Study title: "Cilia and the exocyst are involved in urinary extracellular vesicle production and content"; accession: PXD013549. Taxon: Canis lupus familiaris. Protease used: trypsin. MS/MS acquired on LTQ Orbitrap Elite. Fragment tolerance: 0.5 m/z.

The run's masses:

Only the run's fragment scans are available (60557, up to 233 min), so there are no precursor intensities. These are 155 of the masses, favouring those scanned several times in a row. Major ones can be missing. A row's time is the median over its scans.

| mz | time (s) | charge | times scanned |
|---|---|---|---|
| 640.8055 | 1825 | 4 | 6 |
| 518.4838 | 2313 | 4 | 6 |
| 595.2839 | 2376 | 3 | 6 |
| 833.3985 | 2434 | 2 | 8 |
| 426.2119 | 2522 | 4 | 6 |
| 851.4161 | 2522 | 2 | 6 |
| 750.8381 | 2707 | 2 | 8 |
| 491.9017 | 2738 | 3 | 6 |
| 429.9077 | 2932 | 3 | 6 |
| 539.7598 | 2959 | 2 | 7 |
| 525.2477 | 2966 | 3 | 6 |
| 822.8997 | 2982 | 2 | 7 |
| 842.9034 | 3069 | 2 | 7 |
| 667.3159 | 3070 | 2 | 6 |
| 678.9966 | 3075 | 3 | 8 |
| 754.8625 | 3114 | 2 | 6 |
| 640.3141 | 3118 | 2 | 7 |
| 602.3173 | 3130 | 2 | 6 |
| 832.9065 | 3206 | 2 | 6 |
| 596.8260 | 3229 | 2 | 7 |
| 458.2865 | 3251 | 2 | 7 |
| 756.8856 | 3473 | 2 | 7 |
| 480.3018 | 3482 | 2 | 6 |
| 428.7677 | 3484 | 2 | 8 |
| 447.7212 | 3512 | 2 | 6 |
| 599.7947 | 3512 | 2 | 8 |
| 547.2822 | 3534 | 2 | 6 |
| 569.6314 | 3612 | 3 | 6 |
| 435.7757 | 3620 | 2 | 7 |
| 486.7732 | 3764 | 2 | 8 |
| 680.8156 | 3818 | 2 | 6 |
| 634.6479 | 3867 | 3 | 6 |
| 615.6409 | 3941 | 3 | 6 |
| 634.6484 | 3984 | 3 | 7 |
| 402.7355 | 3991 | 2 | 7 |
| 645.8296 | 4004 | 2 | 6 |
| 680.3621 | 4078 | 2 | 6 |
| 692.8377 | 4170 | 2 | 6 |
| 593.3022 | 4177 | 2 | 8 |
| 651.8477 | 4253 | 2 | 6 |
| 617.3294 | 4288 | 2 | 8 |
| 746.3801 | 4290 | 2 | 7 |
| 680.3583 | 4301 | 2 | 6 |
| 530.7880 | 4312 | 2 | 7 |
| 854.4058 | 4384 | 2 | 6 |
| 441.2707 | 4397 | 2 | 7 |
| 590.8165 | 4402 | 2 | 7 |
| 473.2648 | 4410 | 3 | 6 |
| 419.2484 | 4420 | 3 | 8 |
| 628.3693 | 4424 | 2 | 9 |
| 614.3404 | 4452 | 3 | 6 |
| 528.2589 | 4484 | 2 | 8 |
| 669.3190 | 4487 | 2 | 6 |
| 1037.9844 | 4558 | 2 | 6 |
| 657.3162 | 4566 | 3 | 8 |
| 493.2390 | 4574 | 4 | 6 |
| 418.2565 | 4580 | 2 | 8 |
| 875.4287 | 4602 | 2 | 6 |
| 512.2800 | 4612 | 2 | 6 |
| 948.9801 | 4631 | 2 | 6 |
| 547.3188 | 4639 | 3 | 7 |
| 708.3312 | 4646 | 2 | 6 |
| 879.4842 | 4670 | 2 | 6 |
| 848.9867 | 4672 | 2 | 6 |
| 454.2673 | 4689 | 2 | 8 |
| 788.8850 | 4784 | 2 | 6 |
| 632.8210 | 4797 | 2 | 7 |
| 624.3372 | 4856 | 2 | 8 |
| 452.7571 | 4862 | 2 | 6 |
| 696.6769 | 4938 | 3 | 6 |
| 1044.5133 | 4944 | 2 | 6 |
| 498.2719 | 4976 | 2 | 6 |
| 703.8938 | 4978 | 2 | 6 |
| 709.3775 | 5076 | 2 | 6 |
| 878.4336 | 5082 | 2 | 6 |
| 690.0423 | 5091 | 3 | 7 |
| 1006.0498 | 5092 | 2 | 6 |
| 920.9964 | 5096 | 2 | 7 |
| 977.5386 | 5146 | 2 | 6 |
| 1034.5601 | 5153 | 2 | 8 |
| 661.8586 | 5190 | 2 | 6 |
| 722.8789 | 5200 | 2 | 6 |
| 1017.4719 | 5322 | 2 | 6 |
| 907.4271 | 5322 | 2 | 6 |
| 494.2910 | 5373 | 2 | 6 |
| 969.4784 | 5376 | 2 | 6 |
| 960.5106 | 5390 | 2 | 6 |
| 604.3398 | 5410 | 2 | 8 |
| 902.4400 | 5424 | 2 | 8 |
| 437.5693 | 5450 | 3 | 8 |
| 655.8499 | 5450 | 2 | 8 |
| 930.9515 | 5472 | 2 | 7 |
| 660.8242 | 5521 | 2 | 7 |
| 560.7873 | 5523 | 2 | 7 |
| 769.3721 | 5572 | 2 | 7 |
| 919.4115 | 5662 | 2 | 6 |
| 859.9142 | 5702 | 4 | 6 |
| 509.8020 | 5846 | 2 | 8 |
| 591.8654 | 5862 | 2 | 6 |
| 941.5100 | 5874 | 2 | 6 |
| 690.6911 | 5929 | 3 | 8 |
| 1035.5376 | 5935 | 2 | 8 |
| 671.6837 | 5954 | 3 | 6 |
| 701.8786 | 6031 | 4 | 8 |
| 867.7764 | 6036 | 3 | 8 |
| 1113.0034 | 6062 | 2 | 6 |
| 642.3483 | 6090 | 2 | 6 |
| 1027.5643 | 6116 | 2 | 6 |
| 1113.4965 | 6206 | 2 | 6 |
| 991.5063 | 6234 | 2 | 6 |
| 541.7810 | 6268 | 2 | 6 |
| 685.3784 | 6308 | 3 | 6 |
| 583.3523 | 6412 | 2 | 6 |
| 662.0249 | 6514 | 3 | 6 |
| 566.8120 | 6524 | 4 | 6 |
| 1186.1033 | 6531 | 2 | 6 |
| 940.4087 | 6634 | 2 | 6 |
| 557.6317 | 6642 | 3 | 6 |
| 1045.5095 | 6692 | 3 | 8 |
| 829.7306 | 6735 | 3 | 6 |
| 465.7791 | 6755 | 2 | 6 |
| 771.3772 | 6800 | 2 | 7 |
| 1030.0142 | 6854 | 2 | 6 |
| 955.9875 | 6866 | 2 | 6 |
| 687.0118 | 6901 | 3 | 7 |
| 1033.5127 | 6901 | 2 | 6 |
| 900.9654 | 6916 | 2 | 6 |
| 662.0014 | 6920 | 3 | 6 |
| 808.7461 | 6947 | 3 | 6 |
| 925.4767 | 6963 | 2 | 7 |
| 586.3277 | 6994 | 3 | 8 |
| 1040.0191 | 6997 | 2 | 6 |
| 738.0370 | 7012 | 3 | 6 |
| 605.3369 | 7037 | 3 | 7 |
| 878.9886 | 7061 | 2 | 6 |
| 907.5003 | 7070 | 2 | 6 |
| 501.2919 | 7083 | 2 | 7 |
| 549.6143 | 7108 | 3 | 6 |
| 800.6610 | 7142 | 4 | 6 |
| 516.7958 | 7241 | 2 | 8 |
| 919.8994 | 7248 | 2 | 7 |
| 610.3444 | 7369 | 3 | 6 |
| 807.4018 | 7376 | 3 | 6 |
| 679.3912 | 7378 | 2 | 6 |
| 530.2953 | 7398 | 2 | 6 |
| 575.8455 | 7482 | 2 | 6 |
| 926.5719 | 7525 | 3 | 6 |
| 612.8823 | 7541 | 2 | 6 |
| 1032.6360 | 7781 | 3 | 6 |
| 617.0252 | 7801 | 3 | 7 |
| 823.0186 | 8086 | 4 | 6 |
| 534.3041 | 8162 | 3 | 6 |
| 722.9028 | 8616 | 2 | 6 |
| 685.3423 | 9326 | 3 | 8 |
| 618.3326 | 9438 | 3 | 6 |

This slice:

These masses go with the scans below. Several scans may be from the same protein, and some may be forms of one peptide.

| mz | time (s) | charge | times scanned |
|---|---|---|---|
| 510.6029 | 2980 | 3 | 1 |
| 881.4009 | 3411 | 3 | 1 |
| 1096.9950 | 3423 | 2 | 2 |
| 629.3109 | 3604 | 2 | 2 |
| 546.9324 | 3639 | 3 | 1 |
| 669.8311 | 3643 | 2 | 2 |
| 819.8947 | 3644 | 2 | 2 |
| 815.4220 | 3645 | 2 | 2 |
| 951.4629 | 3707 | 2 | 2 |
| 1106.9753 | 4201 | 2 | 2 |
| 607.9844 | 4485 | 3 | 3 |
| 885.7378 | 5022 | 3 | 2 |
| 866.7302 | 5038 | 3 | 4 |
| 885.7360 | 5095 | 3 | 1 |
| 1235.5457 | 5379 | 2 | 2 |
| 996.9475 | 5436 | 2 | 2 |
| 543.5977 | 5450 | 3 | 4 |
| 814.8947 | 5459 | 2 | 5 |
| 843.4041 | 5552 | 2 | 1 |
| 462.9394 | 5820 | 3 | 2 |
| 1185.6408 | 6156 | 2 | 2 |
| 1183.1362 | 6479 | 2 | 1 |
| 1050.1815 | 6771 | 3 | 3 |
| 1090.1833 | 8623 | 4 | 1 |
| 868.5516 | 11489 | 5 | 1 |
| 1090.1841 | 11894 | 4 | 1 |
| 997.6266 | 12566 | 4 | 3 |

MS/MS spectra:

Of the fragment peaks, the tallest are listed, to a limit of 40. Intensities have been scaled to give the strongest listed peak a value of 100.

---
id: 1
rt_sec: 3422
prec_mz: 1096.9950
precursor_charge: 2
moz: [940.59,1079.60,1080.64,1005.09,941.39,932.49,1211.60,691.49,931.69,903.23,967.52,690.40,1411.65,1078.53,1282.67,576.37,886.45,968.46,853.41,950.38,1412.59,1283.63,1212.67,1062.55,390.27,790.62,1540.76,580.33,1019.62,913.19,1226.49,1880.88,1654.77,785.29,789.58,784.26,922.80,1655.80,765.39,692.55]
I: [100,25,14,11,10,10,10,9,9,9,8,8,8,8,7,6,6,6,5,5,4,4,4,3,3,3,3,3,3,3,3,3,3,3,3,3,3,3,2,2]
Candidate: AIEPQNEEADENYNSVNTR 99%
Source protein: Syntaxin-4 (A0A8C0M714)
Fragment assignments: y3 390.27, y5 576.37, y6 690.40, b7-17 765.39, y7 853.41, y16-18^2 931.69, y16^2 940.59, y8 967.52, y8 M+1 968.46, y17^2 1005.09, y9-18 1078.53, b10-18 or y9-17 1079.60, y10 1211.60, y10 M+1 1212.67, b11 1226.49, y11 1282.67, y11 M+1 1283.63, y12 1411.65, y12 M+1 1412.59, y13 1540.76, y14 1654.77, y14 M+1 1655.80

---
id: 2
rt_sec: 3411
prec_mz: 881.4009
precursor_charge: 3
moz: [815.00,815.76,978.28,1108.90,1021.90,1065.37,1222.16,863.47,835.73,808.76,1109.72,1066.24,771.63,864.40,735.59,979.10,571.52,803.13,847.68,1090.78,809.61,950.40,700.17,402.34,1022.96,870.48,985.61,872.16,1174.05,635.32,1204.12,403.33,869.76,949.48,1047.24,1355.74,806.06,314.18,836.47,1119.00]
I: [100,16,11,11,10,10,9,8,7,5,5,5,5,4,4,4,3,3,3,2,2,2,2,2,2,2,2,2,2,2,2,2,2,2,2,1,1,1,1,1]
Candidate: EAPESSSGEVEAAEQRPGPVEDSER 90%
Source protein: Protein phosphatase 1 regulatory subunit 18 (PPP1R18, A0A8P0S6F7)
Fragment assignments: y10^2 571.52, y12^2 700.17, y13^2 735.59, y23^3 815.00, y15^2 835.73, y18^2 978.28, y19^2 1021.90, y20^2 1065.37, y21^2 1108.90

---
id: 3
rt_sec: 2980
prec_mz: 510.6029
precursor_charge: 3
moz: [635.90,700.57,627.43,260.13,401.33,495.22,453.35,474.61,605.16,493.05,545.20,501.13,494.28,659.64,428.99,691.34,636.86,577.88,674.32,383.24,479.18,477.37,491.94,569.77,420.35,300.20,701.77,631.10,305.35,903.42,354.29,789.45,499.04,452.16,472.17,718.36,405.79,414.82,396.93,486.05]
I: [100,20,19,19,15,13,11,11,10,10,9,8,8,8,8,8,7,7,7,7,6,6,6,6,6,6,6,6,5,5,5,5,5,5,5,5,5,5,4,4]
Candidate: RKDNLNDEGIDLK 99%
Source protein: Tyrosine-protein kinase (LYN, A0A8P0T8A1)
Fragment assignments: y2 260.13, b3-17 383.24, y8^2 452.16, b8^2 493.05, y5 545.20, b5 or b11-17^2 627.43, b11^2 635.90, y6 674.32, y7 789.45, y8 903.42

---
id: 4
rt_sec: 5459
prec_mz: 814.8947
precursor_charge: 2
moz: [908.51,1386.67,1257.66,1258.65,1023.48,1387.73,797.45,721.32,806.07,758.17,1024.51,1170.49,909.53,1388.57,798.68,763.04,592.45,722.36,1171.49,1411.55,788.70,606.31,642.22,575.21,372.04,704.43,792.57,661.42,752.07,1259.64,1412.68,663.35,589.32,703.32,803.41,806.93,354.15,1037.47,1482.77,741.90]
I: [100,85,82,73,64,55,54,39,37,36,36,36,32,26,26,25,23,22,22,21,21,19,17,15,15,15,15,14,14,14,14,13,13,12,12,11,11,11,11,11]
Candidate: NKESFDVGC(cam)NLFAK 99%
Source protein: Chloride intracellular channel protein (CLIC2, A0A8C0TF26)
Fragment assignments: b3-18 354.15, b5-17 589.32, y5 592.45, b5 606.31, b6-18 703.32, b6-17 704.43, b6 721.32, b6 M+1 722.36, b13^2 741.90, y13^2 758.17, b7-17 803.41, prec-18^2 806.07, y8 908.51, y8 M+1 909.53, y9 1023.48, y9 M+1 1024.51, b9 1037.47, y10 1170.49, y10 M+1 1171.49, y11 1257.66, y11 M+1 1258.65, y12 1386.67, y12 M+1 1387.73, b12 1411.55, b12 M+1 1412.68, b13 1482.77

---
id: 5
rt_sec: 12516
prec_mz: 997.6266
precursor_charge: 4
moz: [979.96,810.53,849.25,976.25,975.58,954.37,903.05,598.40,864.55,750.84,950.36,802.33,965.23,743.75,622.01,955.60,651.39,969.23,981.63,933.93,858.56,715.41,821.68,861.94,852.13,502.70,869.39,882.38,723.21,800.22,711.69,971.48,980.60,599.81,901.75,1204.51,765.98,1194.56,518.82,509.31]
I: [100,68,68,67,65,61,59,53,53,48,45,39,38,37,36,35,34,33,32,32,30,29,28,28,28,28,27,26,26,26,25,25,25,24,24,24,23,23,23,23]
Candidate: not identified

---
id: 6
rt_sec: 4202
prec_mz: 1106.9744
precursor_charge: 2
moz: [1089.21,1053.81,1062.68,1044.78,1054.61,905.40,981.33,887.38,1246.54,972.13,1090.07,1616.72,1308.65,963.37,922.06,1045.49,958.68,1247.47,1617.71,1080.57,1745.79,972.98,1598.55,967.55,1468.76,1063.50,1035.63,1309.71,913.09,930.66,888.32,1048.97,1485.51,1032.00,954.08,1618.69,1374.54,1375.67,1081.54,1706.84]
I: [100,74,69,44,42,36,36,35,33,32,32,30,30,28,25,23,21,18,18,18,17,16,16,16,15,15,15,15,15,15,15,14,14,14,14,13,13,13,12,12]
Candidate: EEFTHTC(cam)PEDKEIENTYA 99%
Source protein: Chloride intracellular channel protein (CLIC2, A0A8C0TF26)
Fragment assignments: b7-18 887.38, b7-18 M+1 888.32, b7 905.40, b15^2 930.66, y8 967.55, b17^2 1062.68, b10 1246.54, b10 M+1 1247.47, y11 1308.65, y11 M+1 1309.71, b11 1374.54, b11 M+1 1375.67, y12 1468.76, b13 1616.72, b13 M+1 1617.71, y14 1706.84, b14 1745.79

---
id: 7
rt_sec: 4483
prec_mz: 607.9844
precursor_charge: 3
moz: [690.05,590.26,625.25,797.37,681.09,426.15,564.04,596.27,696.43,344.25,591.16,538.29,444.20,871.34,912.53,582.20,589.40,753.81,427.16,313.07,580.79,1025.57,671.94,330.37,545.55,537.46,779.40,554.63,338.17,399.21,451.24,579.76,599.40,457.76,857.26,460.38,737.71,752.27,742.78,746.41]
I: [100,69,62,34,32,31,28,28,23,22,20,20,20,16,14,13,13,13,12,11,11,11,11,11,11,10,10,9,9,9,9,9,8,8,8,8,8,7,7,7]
Candidate: DNTIPDKQITASSIYR 99%
Source protein: Milk fat globule EGF and factor V/VIII domain containing (A0A8C0PTI4)
Fragment assignments: b3-18 or y5^2 313.07, y2 338.17, y7^2 399.21, b4-18 426.15, b4-18 M+1 427.16, b4 444.20, y3 451.24, y12^3 460.38, y4 538.29, b10^2 564.04, b11-18^2 590.26, b11^2 599.40, y5 625.25, y12-18^2 681.09, y12^2 690.05, y6 696.43, b14^2 742.78, y13^2 746.41, y7-18 779.40, y7 797.37, b8 912.53, b9 1025.57

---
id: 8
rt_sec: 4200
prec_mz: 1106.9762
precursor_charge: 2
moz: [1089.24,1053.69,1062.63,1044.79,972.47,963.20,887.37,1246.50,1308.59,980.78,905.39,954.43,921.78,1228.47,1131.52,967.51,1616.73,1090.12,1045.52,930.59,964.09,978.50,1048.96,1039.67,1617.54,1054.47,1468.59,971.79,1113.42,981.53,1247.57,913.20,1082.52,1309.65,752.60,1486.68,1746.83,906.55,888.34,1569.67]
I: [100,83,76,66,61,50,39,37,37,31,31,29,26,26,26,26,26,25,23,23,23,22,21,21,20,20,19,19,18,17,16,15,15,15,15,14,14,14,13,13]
Same precursor as scan 6 and at about the same time. The peaks in common include that scan's b7, b10, b13, b15^2, b17^2, y8, y11 and y12.
Candidate: EEFTHTC(cam)PEDKEIENTYA 99%
Source protein: Chloride intracellular channel protein (CLIC2, A0A8C0TF26)
Fragment assignments: b7-18 887.37, b7-18 M+1 888.34, b7 905.39, b7 M+1 906.55, b15^2 930.59, y8 967.51, b17^2 1062.63, y9 1082.52, b9-18 1113.42, b9 1131.52, b10-18 1228.47, b10 1246.50, b10 M+1 1247.57, y11 1308.59, y11 M+1 1309.65, y12 1468.59, b12-17 1486.68, y13 1569.67, b13 1616.73, b13 M+1 1617.54

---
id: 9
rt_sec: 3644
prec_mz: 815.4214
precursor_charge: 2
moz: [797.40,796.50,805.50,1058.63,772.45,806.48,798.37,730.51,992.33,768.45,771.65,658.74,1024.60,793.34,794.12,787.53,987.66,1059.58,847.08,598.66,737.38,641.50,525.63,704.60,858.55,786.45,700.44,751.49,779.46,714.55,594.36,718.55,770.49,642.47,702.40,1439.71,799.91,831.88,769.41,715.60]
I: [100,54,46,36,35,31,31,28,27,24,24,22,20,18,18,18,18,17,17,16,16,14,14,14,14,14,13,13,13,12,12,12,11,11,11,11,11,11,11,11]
Candidate: EALEEAEKAQIAAEK 99%
Source protein: Laminin subunit beta-1 (LAMB1, A0A8C0PGS7)
Fragment assignments: y11^2 594.36, y6-18 641.50, y7 730.51, b7 772.45, y8 858.55, y9 987.66, y10 1058.63, y10 M+1 1059.58

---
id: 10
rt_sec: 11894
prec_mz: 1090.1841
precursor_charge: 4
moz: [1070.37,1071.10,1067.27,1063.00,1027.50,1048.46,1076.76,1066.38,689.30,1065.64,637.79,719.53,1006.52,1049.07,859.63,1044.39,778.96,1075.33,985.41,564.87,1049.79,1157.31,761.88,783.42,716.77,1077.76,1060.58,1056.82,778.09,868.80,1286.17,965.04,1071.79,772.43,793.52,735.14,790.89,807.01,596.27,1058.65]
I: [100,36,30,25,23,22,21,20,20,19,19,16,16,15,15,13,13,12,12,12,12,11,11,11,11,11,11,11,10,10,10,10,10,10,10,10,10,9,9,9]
Candidate: unassigned

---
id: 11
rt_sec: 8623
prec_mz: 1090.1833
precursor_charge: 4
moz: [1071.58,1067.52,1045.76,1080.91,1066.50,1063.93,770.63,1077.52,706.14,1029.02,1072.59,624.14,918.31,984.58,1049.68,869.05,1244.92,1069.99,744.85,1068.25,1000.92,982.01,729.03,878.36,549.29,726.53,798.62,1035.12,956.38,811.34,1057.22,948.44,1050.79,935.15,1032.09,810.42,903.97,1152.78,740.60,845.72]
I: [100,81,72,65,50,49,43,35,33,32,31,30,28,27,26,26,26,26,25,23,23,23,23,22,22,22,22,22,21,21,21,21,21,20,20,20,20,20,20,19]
Candidate: unknown

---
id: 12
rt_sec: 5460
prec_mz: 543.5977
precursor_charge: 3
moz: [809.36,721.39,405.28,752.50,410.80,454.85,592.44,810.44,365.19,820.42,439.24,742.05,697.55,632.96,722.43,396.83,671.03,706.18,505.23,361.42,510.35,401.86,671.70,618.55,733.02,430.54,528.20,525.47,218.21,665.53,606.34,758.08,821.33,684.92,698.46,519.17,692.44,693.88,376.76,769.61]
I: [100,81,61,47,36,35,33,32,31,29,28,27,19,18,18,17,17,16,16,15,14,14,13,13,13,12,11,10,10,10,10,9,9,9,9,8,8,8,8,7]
The same neutral mass as scan 4, at another charge and at about the same time. Recurring here: scan 4's b5, b6, b13^2, y5 and y13^2.
Candidate: NKESFDVGC(cam)NLFAK 99%
Source protein: Chloride intracellular channel protein (CLIC2, A0A8C0TF26)
Fragment assignments: y2 218.21, b6^2 361.42, y3 365.19, y6^2 376.76, b7-18^2 401.86, y7^2 405.28, b7^2 410.80, b8^2 439.24, y8^2 454.85, b9-18^2 510.35, b9^2 519.17, y5 592.44, b5 606.34, b11^2 632.96, y12^2 693.88, b12-18^2 697.55, b6 721.39, b6 M+1 722.43, b13-18^2 733.02, b13^2 742.05, y6 752.50, y13^2 758.08, y7 809.36, y7 M+1 810.44, b7 820.42, b7 M+1 821.33

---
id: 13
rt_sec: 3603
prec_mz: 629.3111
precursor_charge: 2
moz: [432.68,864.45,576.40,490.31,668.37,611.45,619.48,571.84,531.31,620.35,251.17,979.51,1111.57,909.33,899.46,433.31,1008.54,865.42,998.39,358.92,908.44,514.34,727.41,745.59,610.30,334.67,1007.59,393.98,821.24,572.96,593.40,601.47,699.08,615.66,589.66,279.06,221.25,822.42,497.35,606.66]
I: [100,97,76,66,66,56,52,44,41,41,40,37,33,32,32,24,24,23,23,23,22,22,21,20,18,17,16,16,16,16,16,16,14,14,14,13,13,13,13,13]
Candidate: DYDPVHGDVIK 99%
Source protein: Tyrosine-protein kinase (LYN, A0A8P0T8A1)
Fragment assignments: a2 251.17, b2 279.06, y6^2 334.67, b3 393.98, y8^2 432.68, y9^2 490.31, y5-17 514.34, y5 531.31, y10^2 571.84, y6 668.37, b6 727.41, y8 864.45, y8 M+1 865.42, b8 899.46, y9 979.51, b9 998.39, b10 1111.57

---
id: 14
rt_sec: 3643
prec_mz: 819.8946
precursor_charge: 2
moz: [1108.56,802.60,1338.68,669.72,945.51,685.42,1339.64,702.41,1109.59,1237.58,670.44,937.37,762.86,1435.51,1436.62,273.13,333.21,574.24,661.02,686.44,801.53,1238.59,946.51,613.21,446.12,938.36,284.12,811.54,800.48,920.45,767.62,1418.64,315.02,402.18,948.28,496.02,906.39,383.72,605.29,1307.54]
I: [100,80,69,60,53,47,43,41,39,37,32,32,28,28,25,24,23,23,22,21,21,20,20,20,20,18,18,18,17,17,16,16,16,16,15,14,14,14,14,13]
Candidate: NWTEYKDQGAIEGK 99%
Source protein: Milk fat globule EGF and factor V/VIII domain containing (A0A8C0PTI4)
Fragment assignments: a2 273.13, b2-17 284.12, y3 333.21, b3 402.18, y4 446.12, y6 574.24, y12-18^2 661.02, y12^2 669.72, y7 702.41, y13^2 762.86, b7-17 920.45, b7 937.37, b7 M+1 938.36, y9 945.51, y9 M+1 946.51, y10 1108.56, y10 M+1 1109.59, y11 1237.58, y11 M+1 1238.59, y12 1338.68, y12 M+1 1339.64, b12-17 1418.64, b12 1435.51, b12 M+1 1436.62

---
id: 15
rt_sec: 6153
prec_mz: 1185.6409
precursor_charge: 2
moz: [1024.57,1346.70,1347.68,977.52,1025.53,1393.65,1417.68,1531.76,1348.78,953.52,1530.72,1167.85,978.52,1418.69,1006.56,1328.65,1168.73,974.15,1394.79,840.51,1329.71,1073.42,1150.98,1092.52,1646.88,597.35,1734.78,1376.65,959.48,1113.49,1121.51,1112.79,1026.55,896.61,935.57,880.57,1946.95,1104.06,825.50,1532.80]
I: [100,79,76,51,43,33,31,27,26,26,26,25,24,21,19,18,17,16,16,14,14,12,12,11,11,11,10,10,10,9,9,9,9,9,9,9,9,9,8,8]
Candidate: KPEELKDLAPGTNPPFLVYNK 99%
Source protein: Chloride intracellular channel protein (CLIC2, A0A8C0TF26)
Fragment assignments: b5 597.35, b7 840.51, y7 880.57, b8-18 935.57, b8 953.52, y8-18 959.48, b18^2 974.15, y8 977.52, y8 M+1 978.52, b9-18 1006.56, b9 1024.57, b9 M+1 1025.53, y19^2 or y9-18 1073.42, b20^2 or y20-18^2 1112.79, b10 1121.51, y12-18 1328.65, y12 1346.70, y12 M+1 1347.68, b13-17 1376.65, b13 1393.65, b13 M+1 1394.79, y13 1417.68, y13 M+1 1418.69, y14 1530.72, y14 M+1 1531.76, b16 1734.78, b18 1946.95

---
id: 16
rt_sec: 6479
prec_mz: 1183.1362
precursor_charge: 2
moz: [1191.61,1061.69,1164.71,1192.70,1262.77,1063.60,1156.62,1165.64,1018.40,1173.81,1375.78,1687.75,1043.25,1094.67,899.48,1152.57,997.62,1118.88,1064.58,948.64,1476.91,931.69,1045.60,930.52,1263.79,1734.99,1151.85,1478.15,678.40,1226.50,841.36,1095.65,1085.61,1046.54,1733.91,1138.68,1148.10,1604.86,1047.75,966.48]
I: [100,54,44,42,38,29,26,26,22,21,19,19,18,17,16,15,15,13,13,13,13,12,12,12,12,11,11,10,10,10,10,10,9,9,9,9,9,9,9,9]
Candidate: IEEFLEQTLAPPRYPHLSPK 99%
Source protein: Chloride intracellular channel protein (CLIC2, A0A8C0TF26)
Fragment assignments: y6 678.40, y7 841.36, y8 997.62, b18^2 1061.69, b9-18 1085.61, y9 1094.67, y9 M+1 1095.65, b10-18 1156.62, y10 1191.61, y10 M+1 1192.70, y11 1262.77, y11 M+1 1263.79, y12 1375.78, y13 1476.91, y14 1604.86, y15 1733.91, y15 M+1 1734.99

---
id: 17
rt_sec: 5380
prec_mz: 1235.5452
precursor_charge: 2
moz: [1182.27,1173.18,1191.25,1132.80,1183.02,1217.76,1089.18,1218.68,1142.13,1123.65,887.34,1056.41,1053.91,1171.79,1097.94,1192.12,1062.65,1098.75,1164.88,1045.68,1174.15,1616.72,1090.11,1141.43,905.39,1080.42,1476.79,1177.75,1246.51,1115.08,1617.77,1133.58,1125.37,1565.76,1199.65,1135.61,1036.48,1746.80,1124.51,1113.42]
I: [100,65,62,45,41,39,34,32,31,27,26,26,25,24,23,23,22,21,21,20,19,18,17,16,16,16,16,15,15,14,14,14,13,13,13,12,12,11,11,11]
Against scan 8, this peptide measures about 257.14 Da heavier. Recurring here: that scan's b7, b10, b13 and b17^2. Moved by the same mass: scan 8's y11 to 1565.76 (y14 here).
Candidate: EEFTHTC(cam)PEDKEIENTYASVA 90%
Source protein: Chloride intracellular channel protein (CLIC2, A0A8C0TF26)
Fragment assignments: b7-18 887.34, b7 905.39, b17^2 1062.65, b9-18 1113.42, b20^2 1191.25, b10 1246.51, y14 1565.76, b13 1616.72, b13 M+1 1617.77

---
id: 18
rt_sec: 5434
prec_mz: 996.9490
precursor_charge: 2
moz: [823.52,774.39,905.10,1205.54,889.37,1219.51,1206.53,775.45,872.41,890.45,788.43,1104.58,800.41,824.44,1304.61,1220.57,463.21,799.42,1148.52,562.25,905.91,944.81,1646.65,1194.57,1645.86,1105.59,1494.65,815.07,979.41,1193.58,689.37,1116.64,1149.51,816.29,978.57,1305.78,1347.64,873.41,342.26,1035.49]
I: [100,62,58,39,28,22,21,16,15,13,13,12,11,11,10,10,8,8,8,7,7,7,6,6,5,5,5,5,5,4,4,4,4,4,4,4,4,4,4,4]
Candidate: ALYPDEVGC(cam)VDPDVC(cam)QR 99%
Source protein: Sodium/mannose cotransporter SLC5A10 (A0A8C0PDJ1)
Fragment assignments: y3 463.21, y4 562.25, b6 689.37, y6 774.39, y6 M+1 775.45, b7 788.43, y14^2 823.52, y7-17 872.41, y7-17 M+1 873.41, y7 889.37, y7 M+1 890.45, y15^2 905.10, b10 1104.58, b10 M+1 1105.59, y9 1148.52, y9 M+1 1149.51, y10 1205.54, y10 M+1 1206.53, b11 1219.51, b11 M+1 1220.57, y11 1304.61, y11 M+1 1305.78, y14 1645.86

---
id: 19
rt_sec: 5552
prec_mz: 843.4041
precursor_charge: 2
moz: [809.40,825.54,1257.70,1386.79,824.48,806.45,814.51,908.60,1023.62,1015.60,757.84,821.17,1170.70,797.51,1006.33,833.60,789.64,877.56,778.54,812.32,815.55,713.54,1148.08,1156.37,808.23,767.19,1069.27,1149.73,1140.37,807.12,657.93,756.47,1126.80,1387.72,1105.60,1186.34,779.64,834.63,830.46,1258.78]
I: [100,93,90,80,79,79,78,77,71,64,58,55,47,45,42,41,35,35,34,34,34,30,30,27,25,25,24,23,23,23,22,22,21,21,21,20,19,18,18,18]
Against scan 4, this peptide measures about 57.02 Da heavier. Recurring here: that scan's y8, y9, y10, y11 and y12. Moved by the same mass: scan 4's b6 to 778.54.
Candidate: (cam)-NKESFDVGC(cam)NLFAK 85%; or other 15%
Source protein: Chloride intracellular channel protein (CLIC2, A0A8C0TF26)
Fragment assignments: b6 778.54, b6 M+1 779.64, y7 809.40, b7 877.56, y8 908.60, y9 1023.62, y10 1170.70, y11 1257.70, y11 M+1 1258.78, y12 1386.79, y12 M+1 1387.72

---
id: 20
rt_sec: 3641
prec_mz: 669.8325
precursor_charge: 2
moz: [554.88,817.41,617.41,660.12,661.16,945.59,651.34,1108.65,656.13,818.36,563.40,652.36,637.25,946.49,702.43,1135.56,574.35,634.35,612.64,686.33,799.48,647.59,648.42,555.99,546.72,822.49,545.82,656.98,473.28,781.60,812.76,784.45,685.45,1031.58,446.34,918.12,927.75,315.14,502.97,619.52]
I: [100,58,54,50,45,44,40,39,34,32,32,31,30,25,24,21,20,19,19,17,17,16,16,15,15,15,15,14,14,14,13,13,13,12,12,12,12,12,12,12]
Relative to scan 14, the neutral mass is about 300.12 Da lighter. Recurring here: that scan's y4, y6, y7, y9 and y10. Shifted by that mass: that scan's b7 to 637.25 (b5 here), b12 to 1135.56 (b10 here).
Candidate: TEYKDQGAIEGK 99%
Source protein: Milk fat globule EGF and factor V/VIII domain containing (A0A8C0PTI4)
Fragment assignments: y3-18 315.14, y4 446.34, y9^2 473.28, y10-18^2 545.82, y10^2 554.88, y6 574.35, y11^2 619.52, b5 637.25, y7-17 685.45, y7 702.43, y8-18 799.48, y8 817.41, y8 M+1 818.36, b7 822.49, y9 945.59, y9 M+1 946.49, y10 1108.65, b10 1135.56

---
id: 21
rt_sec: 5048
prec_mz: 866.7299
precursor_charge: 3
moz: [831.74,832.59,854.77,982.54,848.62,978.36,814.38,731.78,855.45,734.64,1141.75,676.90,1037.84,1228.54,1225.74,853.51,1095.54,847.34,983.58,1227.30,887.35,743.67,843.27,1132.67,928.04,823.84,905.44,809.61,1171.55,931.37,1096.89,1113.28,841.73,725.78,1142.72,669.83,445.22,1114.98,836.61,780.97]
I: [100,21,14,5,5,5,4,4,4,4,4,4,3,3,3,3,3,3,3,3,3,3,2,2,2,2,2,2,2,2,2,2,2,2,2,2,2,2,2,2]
Candidate: EEFTHTC(cam)PEDKEIENTYASVAK 90%
Source protein: Chloride intracellular channel protein (CLIC2, A0A8C0TF26)
Fragment assignments: y12^2 676.90, y13^2 734.64, y8 853.51, b7-18 887.35, b7 905.44, y9 982.54, y9 M+1 983.58, y10 1095.54, b19^2 1141.75, b10-18 1228.54

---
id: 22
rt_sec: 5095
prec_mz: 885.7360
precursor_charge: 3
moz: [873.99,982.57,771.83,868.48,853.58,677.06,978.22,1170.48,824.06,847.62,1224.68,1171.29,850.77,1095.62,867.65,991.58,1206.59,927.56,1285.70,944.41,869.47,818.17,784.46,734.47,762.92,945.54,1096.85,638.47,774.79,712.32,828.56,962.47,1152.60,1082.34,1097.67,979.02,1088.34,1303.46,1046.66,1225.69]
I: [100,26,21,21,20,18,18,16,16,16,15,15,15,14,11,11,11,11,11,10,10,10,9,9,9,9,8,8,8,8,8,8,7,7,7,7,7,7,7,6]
Relative to scan 21, this peptide measures about 57.02 Da heavier. Shared peaks include that scan's y8, y9, y10, y12^2 and y13^2. Shifted by that mass: that scan's b7 to 962.47.
Candidate: (cam)-EEFTHTC(cam)PEDKEIENTYASVAK 60%; or EE(cam)FTHTC(cam)PEDKEIENTYASVAK 5%; or E(cam)EFTHTC(cam)PEDKEIENTYASVAK 5%; or other 30%
Source protein: Chloride intracellular channel protein (CLIC2, A0A8C0TF26), if the peptide is right
Fragment assignments, assuming the first: y6 638.47, y12^2 677.06, y13^2 734.47, b12-18^2 771.83, b6-18 784.46, y21^3 824.06, b13-18^2 828.56, y15^2 847.62, y8 853.58, y16^2 927.56, b7-18 944.41, b7 962.47, y17^2 978.22, y9 982.57, y18^2 1046.66, y10 1095.62, y11 1224.68, y11 M+1 1225.69, b10 1303.46

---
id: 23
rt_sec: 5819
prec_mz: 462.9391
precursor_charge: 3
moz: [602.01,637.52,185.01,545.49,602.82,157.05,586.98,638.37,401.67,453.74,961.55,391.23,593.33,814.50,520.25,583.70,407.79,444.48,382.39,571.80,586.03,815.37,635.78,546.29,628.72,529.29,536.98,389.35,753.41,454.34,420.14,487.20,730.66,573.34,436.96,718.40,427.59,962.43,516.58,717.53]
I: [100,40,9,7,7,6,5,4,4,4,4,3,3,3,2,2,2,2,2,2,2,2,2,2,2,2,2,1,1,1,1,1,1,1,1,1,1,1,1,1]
Candidate: LAIKFPDDQIVK 99%
Source protein: ATP-dependent 6-phosphofructokinase (PFKP, A0A8P0SB20)
Fragment assignments: a2 157.05, b2 185.01, y10^3 401.67, y7^2 407.79, y10^2 602.01, y11^2 637.52, y7 814.50, y7 M+1 815.37, y8 961.55, y8 M+1 962.43

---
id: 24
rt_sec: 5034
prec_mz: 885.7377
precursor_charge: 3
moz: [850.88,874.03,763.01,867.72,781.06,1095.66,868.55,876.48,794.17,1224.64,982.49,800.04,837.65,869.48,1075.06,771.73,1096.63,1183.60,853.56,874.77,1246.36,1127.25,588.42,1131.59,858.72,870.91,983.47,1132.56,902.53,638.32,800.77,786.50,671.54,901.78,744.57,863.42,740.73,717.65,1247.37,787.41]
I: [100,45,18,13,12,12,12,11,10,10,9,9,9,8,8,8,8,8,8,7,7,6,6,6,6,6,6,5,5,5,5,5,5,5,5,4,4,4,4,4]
Candidate: EEFTHTC(cam)PEDK(cam)EIENTYASVAK 20%; or EEFTHTC(cam)PED(cam)KEIENTYASVAK 5%; or EEFTHTC(cam)PEDKE(cam)IENTYASVAK 5%; or other 70%
Source protein: Chloride intracellular channel protein (CLIC2, A0A8C0TF26), if the peptide is right
Fragment assignments, assuming the first: y6 638.32, y13^2 763.01, b12^2 781.06, y20^3 800.04, b13^2 837.65, y8 853.56, y9 982.49, y9 M+1 983.47, y18^2 1075.06, y10 1095.66, y10 M+1 1096.63, b9 1131.59, b9 M+1 1132.56, y11 1224.64

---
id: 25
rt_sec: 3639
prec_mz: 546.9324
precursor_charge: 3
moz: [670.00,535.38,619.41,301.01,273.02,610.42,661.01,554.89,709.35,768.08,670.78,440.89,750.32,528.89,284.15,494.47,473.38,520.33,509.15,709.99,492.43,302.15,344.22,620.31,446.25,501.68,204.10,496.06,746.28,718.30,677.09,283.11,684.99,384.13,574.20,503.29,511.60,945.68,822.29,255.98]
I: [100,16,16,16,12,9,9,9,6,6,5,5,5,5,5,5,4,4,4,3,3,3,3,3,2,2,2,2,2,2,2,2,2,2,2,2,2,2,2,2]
Same neutral mass as scan 14, at another charge and at about the same time. Recurring here: that scan's y4, y6, y9 and y12^2.
Candidate: NWTEYKDQGAIEGK 99%
Source protein: Milk fat globule EGF and factor V/VIII domain containing (A0A8C0PTI4)
Fragment assignments: y2 204.10, a2 273.02, b2-18 283.11, b2-17 284.15, b2 301.01, b3-18 384.13, y4 446.25, y9^2 473.38, y10^2 554.89, y6 574.20, y11-18^2 610.42, y11^2 619.41, y12-18^2 661.01, y12^2 670.00, b12^2 718.30, b6 822.29, y9 945.68

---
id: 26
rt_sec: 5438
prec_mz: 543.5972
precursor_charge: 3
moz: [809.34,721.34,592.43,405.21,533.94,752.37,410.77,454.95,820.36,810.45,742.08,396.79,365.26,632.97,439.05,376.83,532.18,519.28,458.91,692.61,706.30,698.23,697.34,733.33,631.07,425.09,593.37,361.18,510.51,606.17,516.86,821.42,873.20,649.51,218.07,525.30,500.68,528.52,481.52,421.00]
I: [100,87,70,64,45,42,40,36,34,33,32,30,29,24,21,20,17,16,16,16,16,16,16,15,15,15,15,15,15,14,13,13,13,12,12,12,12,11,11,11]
The same precursor as scan 12 and at about the same time. Recurring here: scan 12's y2, y3, y5, y6, y6^2, y7, y7^2 and y8^2.
Candidate: NKESFDVGC(cam)NLFAK 99%
Source protein: Chloride intracellular channel protein (CLIC2, A0A8C0TF26)
Fragment assignments: y2 218.07, b6^2 361.18, y3 365.26, y6^2 376.83, y7^2 405.21, b7^2 410.77, y8^2 454.95, b9^2 519.28, y5 592.43, y5 M+1 593.37, b5 606.17, b11^2 632.97, b12-18^2 697.34, b12^2 706.30, b6 721.34, b13^2 742.08, y6 752.37, y7 809.34, y7 M+1 810.45, b7 820.36, b7 M+1 821.42

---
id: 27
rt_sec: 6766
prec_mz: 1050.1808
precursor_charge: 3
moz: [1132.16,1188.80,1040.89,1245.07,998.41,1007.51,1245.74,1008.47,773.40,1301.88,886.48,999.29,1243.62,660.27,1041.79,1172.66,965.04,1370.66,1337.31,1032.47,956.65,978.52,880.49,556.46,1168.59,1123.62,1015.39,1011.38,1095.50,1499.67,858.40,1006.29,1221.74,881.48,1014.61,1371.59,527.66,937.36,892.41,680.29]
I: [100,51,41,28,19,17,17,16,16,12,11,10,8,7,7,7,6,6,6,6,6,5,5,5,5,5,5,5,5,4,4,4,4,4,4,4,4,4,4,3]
Candidate: C(cam)GEEALIIPPDAVAVDC(cam)KDPDEVVPVGQR 90%
Source protein: Integral membrane protein 2B (A0A8C0RSF8)
Fragment assignments: y5 556.46, b6 660.27, b7 773.40, b8 886.48, y16^2 892.41, y9 998.41, y9 M+1 999.29, y10 1095.50, y21^2 1132.16, y22^2 1188.80, y23^2 1245.07, y24^2 1301.88

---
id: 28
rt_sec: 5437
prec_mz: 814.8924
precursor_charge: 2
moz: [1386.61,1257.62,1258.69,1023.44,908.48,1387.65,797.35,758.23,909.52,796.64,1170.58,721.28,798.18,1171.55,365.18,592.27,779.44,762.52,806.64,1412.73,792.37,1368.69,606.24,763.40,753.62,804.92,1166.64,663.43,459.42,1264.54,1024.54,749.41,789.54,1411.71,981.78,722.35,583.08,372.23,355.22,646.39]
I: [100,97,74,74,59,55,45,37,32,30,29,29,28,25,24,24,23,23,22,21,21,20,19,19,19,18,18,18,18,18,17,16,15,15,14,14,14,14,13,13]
Same neutral mass as scan 26, at another charge and at about the same time. Recurring here: scan 26's b5, b6, y3 and y5.
Candidate: NKESFDVGC(cam)NLFAK 99%
Source protein: Chloride intracellular channel protein (CLIC2, A0A8C0TF26)
Fragment assignments: b3-17 355.22, y3 365.18, b3 372.23, y5 592.27, b5 606.24, b6 721.28, b6 M+1 722.35, y13^2 758.23, y7-17 or a7 792.37, y8 908.48, y8 M+1 909.52, y9 1023.44, y9 M+1 1024.54, y10 1170.58, y10 M+1 1171.55, y11 1257.62, y11 M+1 1258.69, b11 1264.54, y12-18 1368.69, y12 1386.61, y12 M+1 1387.65, b12 1411.71

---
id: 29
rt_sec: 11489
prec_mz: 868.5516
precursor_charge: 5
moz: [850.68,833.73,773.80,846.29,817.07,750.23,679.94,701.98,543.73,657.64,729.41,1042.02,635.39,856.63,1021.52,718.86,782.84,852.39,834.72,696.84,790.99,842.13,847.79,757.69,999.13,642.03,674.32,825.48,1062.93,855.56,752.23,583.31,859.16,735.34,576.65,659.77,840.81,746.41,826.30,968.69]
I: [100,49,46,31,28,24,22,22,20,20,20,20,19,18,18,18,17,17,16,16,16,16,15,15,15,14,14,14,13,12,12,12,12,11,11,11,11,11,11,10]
Candidate: no confident match

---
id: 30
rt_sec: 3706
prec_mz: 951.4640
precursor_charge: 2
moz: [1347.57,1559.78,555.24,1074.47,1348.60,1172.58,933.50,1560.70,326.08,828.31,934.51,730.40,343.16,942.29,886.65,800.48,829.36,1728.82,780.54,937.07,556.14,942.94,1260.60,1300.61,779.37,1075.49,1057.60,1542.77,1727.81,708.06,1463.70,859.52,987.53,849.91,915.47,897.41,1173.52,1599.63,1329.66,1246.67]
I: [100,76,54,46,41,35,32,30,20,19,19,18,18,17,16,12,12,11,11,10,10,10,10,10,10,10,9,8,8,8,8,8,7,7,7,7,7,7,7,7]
Candidate: WRPDSGESQEQSLVQR 99%
Source protein: Protein phosphatase 1 regulatory subunit 18 (PPP1R18, A0A8P0S6F7)
Fragment assignments: b2-17 326.08, b2 343.16, b4 555.24, b4 M+1 556.14, y6 730.40, y14^2 780.54, b14^2 or a7 800.48, b7 828.31, b7 M+1 829.36, y7 859.52, b8-18 897.41, b8 915.47, prec-18^2 942.29, y8 987.53, y9-17 1057.60, y9 1074.47, y9 M+1 1075.49, b10 1172.58, b10 M+1 1173.52, y11 1260.60, b11 1300.61, y12-18 1329.66, y12 1347.57, y12 M+1 1348.60, y14-17 1542.77, y14 1559.78, y14 M+1 1560.70, b14 1599.63, b15 1727.81

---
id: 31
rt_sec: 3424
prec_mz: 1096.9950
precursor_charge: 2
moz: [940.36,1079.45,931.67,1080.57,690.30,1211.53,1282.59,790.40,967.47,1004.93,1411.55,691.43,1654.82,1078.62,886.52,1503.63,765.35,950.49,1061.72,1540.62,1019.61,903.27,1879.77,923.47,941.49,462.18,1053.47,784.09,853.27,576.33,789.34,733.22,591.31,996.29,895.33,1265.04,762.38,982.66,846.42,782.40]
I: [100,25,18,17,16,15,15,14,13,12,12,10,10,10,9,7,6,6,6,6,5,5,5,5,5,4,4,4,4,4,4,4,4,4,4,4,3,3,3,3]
The same precursor as scan 1 and at about the same time. The peaks in common include that scan's y8, y10, y11, y12, y13, y14, y16^2 and y17^2.
Candidate: AIEPQNEEADENYNSVNTR 99%
Source protein: Syntaxin-4 (A0A8C0M714)
Fragment assignments: y5 576.33, y6 690.30, b7-17 765.35, b7 782.40, y7 853.27, y16-18^2 931.67, y16^2 940.36, y8-17 950.49, y8 967.47, y17^2 1004.93, y18^2 1061.72, y9-18 1078.62, b10-18 or y9-17 1079.45, y10 1211.53, y11 1282.59, y12 1411.55, b13 1503.63, y13 1540.62, y14 1654.82, y16 1879.77

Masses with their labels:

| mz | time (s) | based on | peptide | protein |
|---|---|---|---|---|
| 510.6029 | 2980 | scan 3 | RKDNLNDEGIDLK | LYN |
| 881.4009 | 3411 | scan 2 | EAPESSSGEVEAAEQRPGPVEDSER | PPP1R18 |
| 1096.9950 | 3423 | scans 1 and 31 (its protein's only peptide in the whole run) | AIEPQNEEADENYNSVNTR | Syntaxin-4 (A0A8C0M714) (rests on one peptide) |
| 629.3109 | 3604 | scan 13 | DYDPVHGDVIK | LYN |
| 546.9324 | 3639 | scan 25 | NWTEYKDQGAIEGK | Milk fat globule EGF and factor V/VIII domain containing (A0A8C0PTI4) |
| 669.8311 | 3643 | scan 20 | TEYKDQGAIEGK | Milk fat globule EGF and factor V/VIII domain containing (A0A8C0PTI4) |
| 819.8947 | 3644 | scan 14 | NWTEYKDQGAIEGK | Milk fat globule EGF and factor V/VIII domain containing (A0A8C0PTI4) |
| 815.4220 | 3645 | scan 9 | EALEEAEKAQIAAEK | LAMB1 |
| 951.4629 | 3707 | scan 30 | WRPDSGESQEQSLVQR | PPP1R18 |
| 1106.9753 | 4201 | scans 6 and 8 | EEFTHTC(cam)PEDKEIENTYA | CLIC2 |
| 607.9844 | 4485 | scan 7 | DNTIPDKQITASSIYR | Milk fat globule EGF and factor V/VIII domain containing (A0A8C0PTI4) |
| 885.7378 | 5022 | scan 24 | EEFTHTC(cam)PEDK(cam)EIENTYASVAK (only a guess) | CLIC2, if the peptide is right |
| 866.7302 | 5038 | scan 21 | EEFTHTC(cam)PEDKEIENTYASVAK | CLIC2 |
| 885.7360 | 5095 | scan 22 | (cam)-EEFTHTC(cam)PEDKEIENTYASVAK (uncertain) | CLIC2, if the peptide is right |
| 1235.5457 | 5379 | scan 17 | EEFTHTC(cam)PEDKEIENTYASVA | CLIC2 |
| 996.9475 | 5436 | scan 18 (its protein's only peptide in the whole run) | ALYPDEVGC(cam)VDPDVC(cam)QR | Sodium/mannose cotransporter SLC5A10 (A0A8C0PDJ1) (rests on one peptide) |
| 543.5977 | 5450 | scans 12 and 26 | NKESFDVGC(cam)NLFAK | CLIC2 |
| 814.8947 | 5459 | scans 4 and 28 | NKESFDVGC(cam)NLFAK | CLIC2 |
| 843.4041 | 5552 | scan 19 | (cam)-NKESFDVGC(cam)NLFAK | CLIC2 |
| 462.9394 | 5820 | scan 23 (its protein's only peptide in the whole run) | LAIKFPDDQIVK | PFKP (rests on one peptide) |
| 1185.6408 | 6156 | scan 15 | KPEELKDLAPGTNPPFLVYNK | CLIC2 |
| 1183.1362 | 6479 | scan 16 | IEEFLEQTLAPPRYPHLSPK | CLIC2 |
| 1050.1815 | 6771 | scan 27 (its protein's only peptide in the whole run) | C(cam)GEEALIIPPDAVAVDC(cam)KDPDEVVPVGQR | Integral membrane protein 2B (A0A8C0RSF8) (rests on one peptide) |
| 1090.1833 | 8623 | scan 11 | unassigned | - |
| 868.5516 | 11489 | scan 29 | unassigned | - |
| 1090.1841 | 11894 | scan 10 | unassigned | - |
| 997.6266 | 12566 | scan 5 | unassigned | - |

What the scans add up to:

- Scans 2 and 30: 2 peptides of Protein phosphatase 1 regulatory subunit 18 (PPP1R18, A0A8P0S6F7). These scans cover residues 504-519 and 565-589 of its 881 residues.
- Scans 3 and 13: 2 peptides of Tyrosine-protein kinase (LYN, A0A8P0T8A1). These scans cover residues 269-281 and 432-442 of its 773 residues.
- Scans 4, 6, 8, 12, 15, 16, 17, 19, 21, 26 and 28: 6 peptides of Chloride intracellular channel protein (CLIC2, A0A8C0TF26). These scans cover residues 49-69, 78-111 and 215-236 of its 239 residues. Scans 22 and 24 may belong here too.
- Scans 7, 14, 20 and 25: 3 peptides of Milk fat globule EGF and factor V/VIII domain containing (A0A8C0PTI4). These scans cover residues 268-283 and 359-372 of its 417 residues.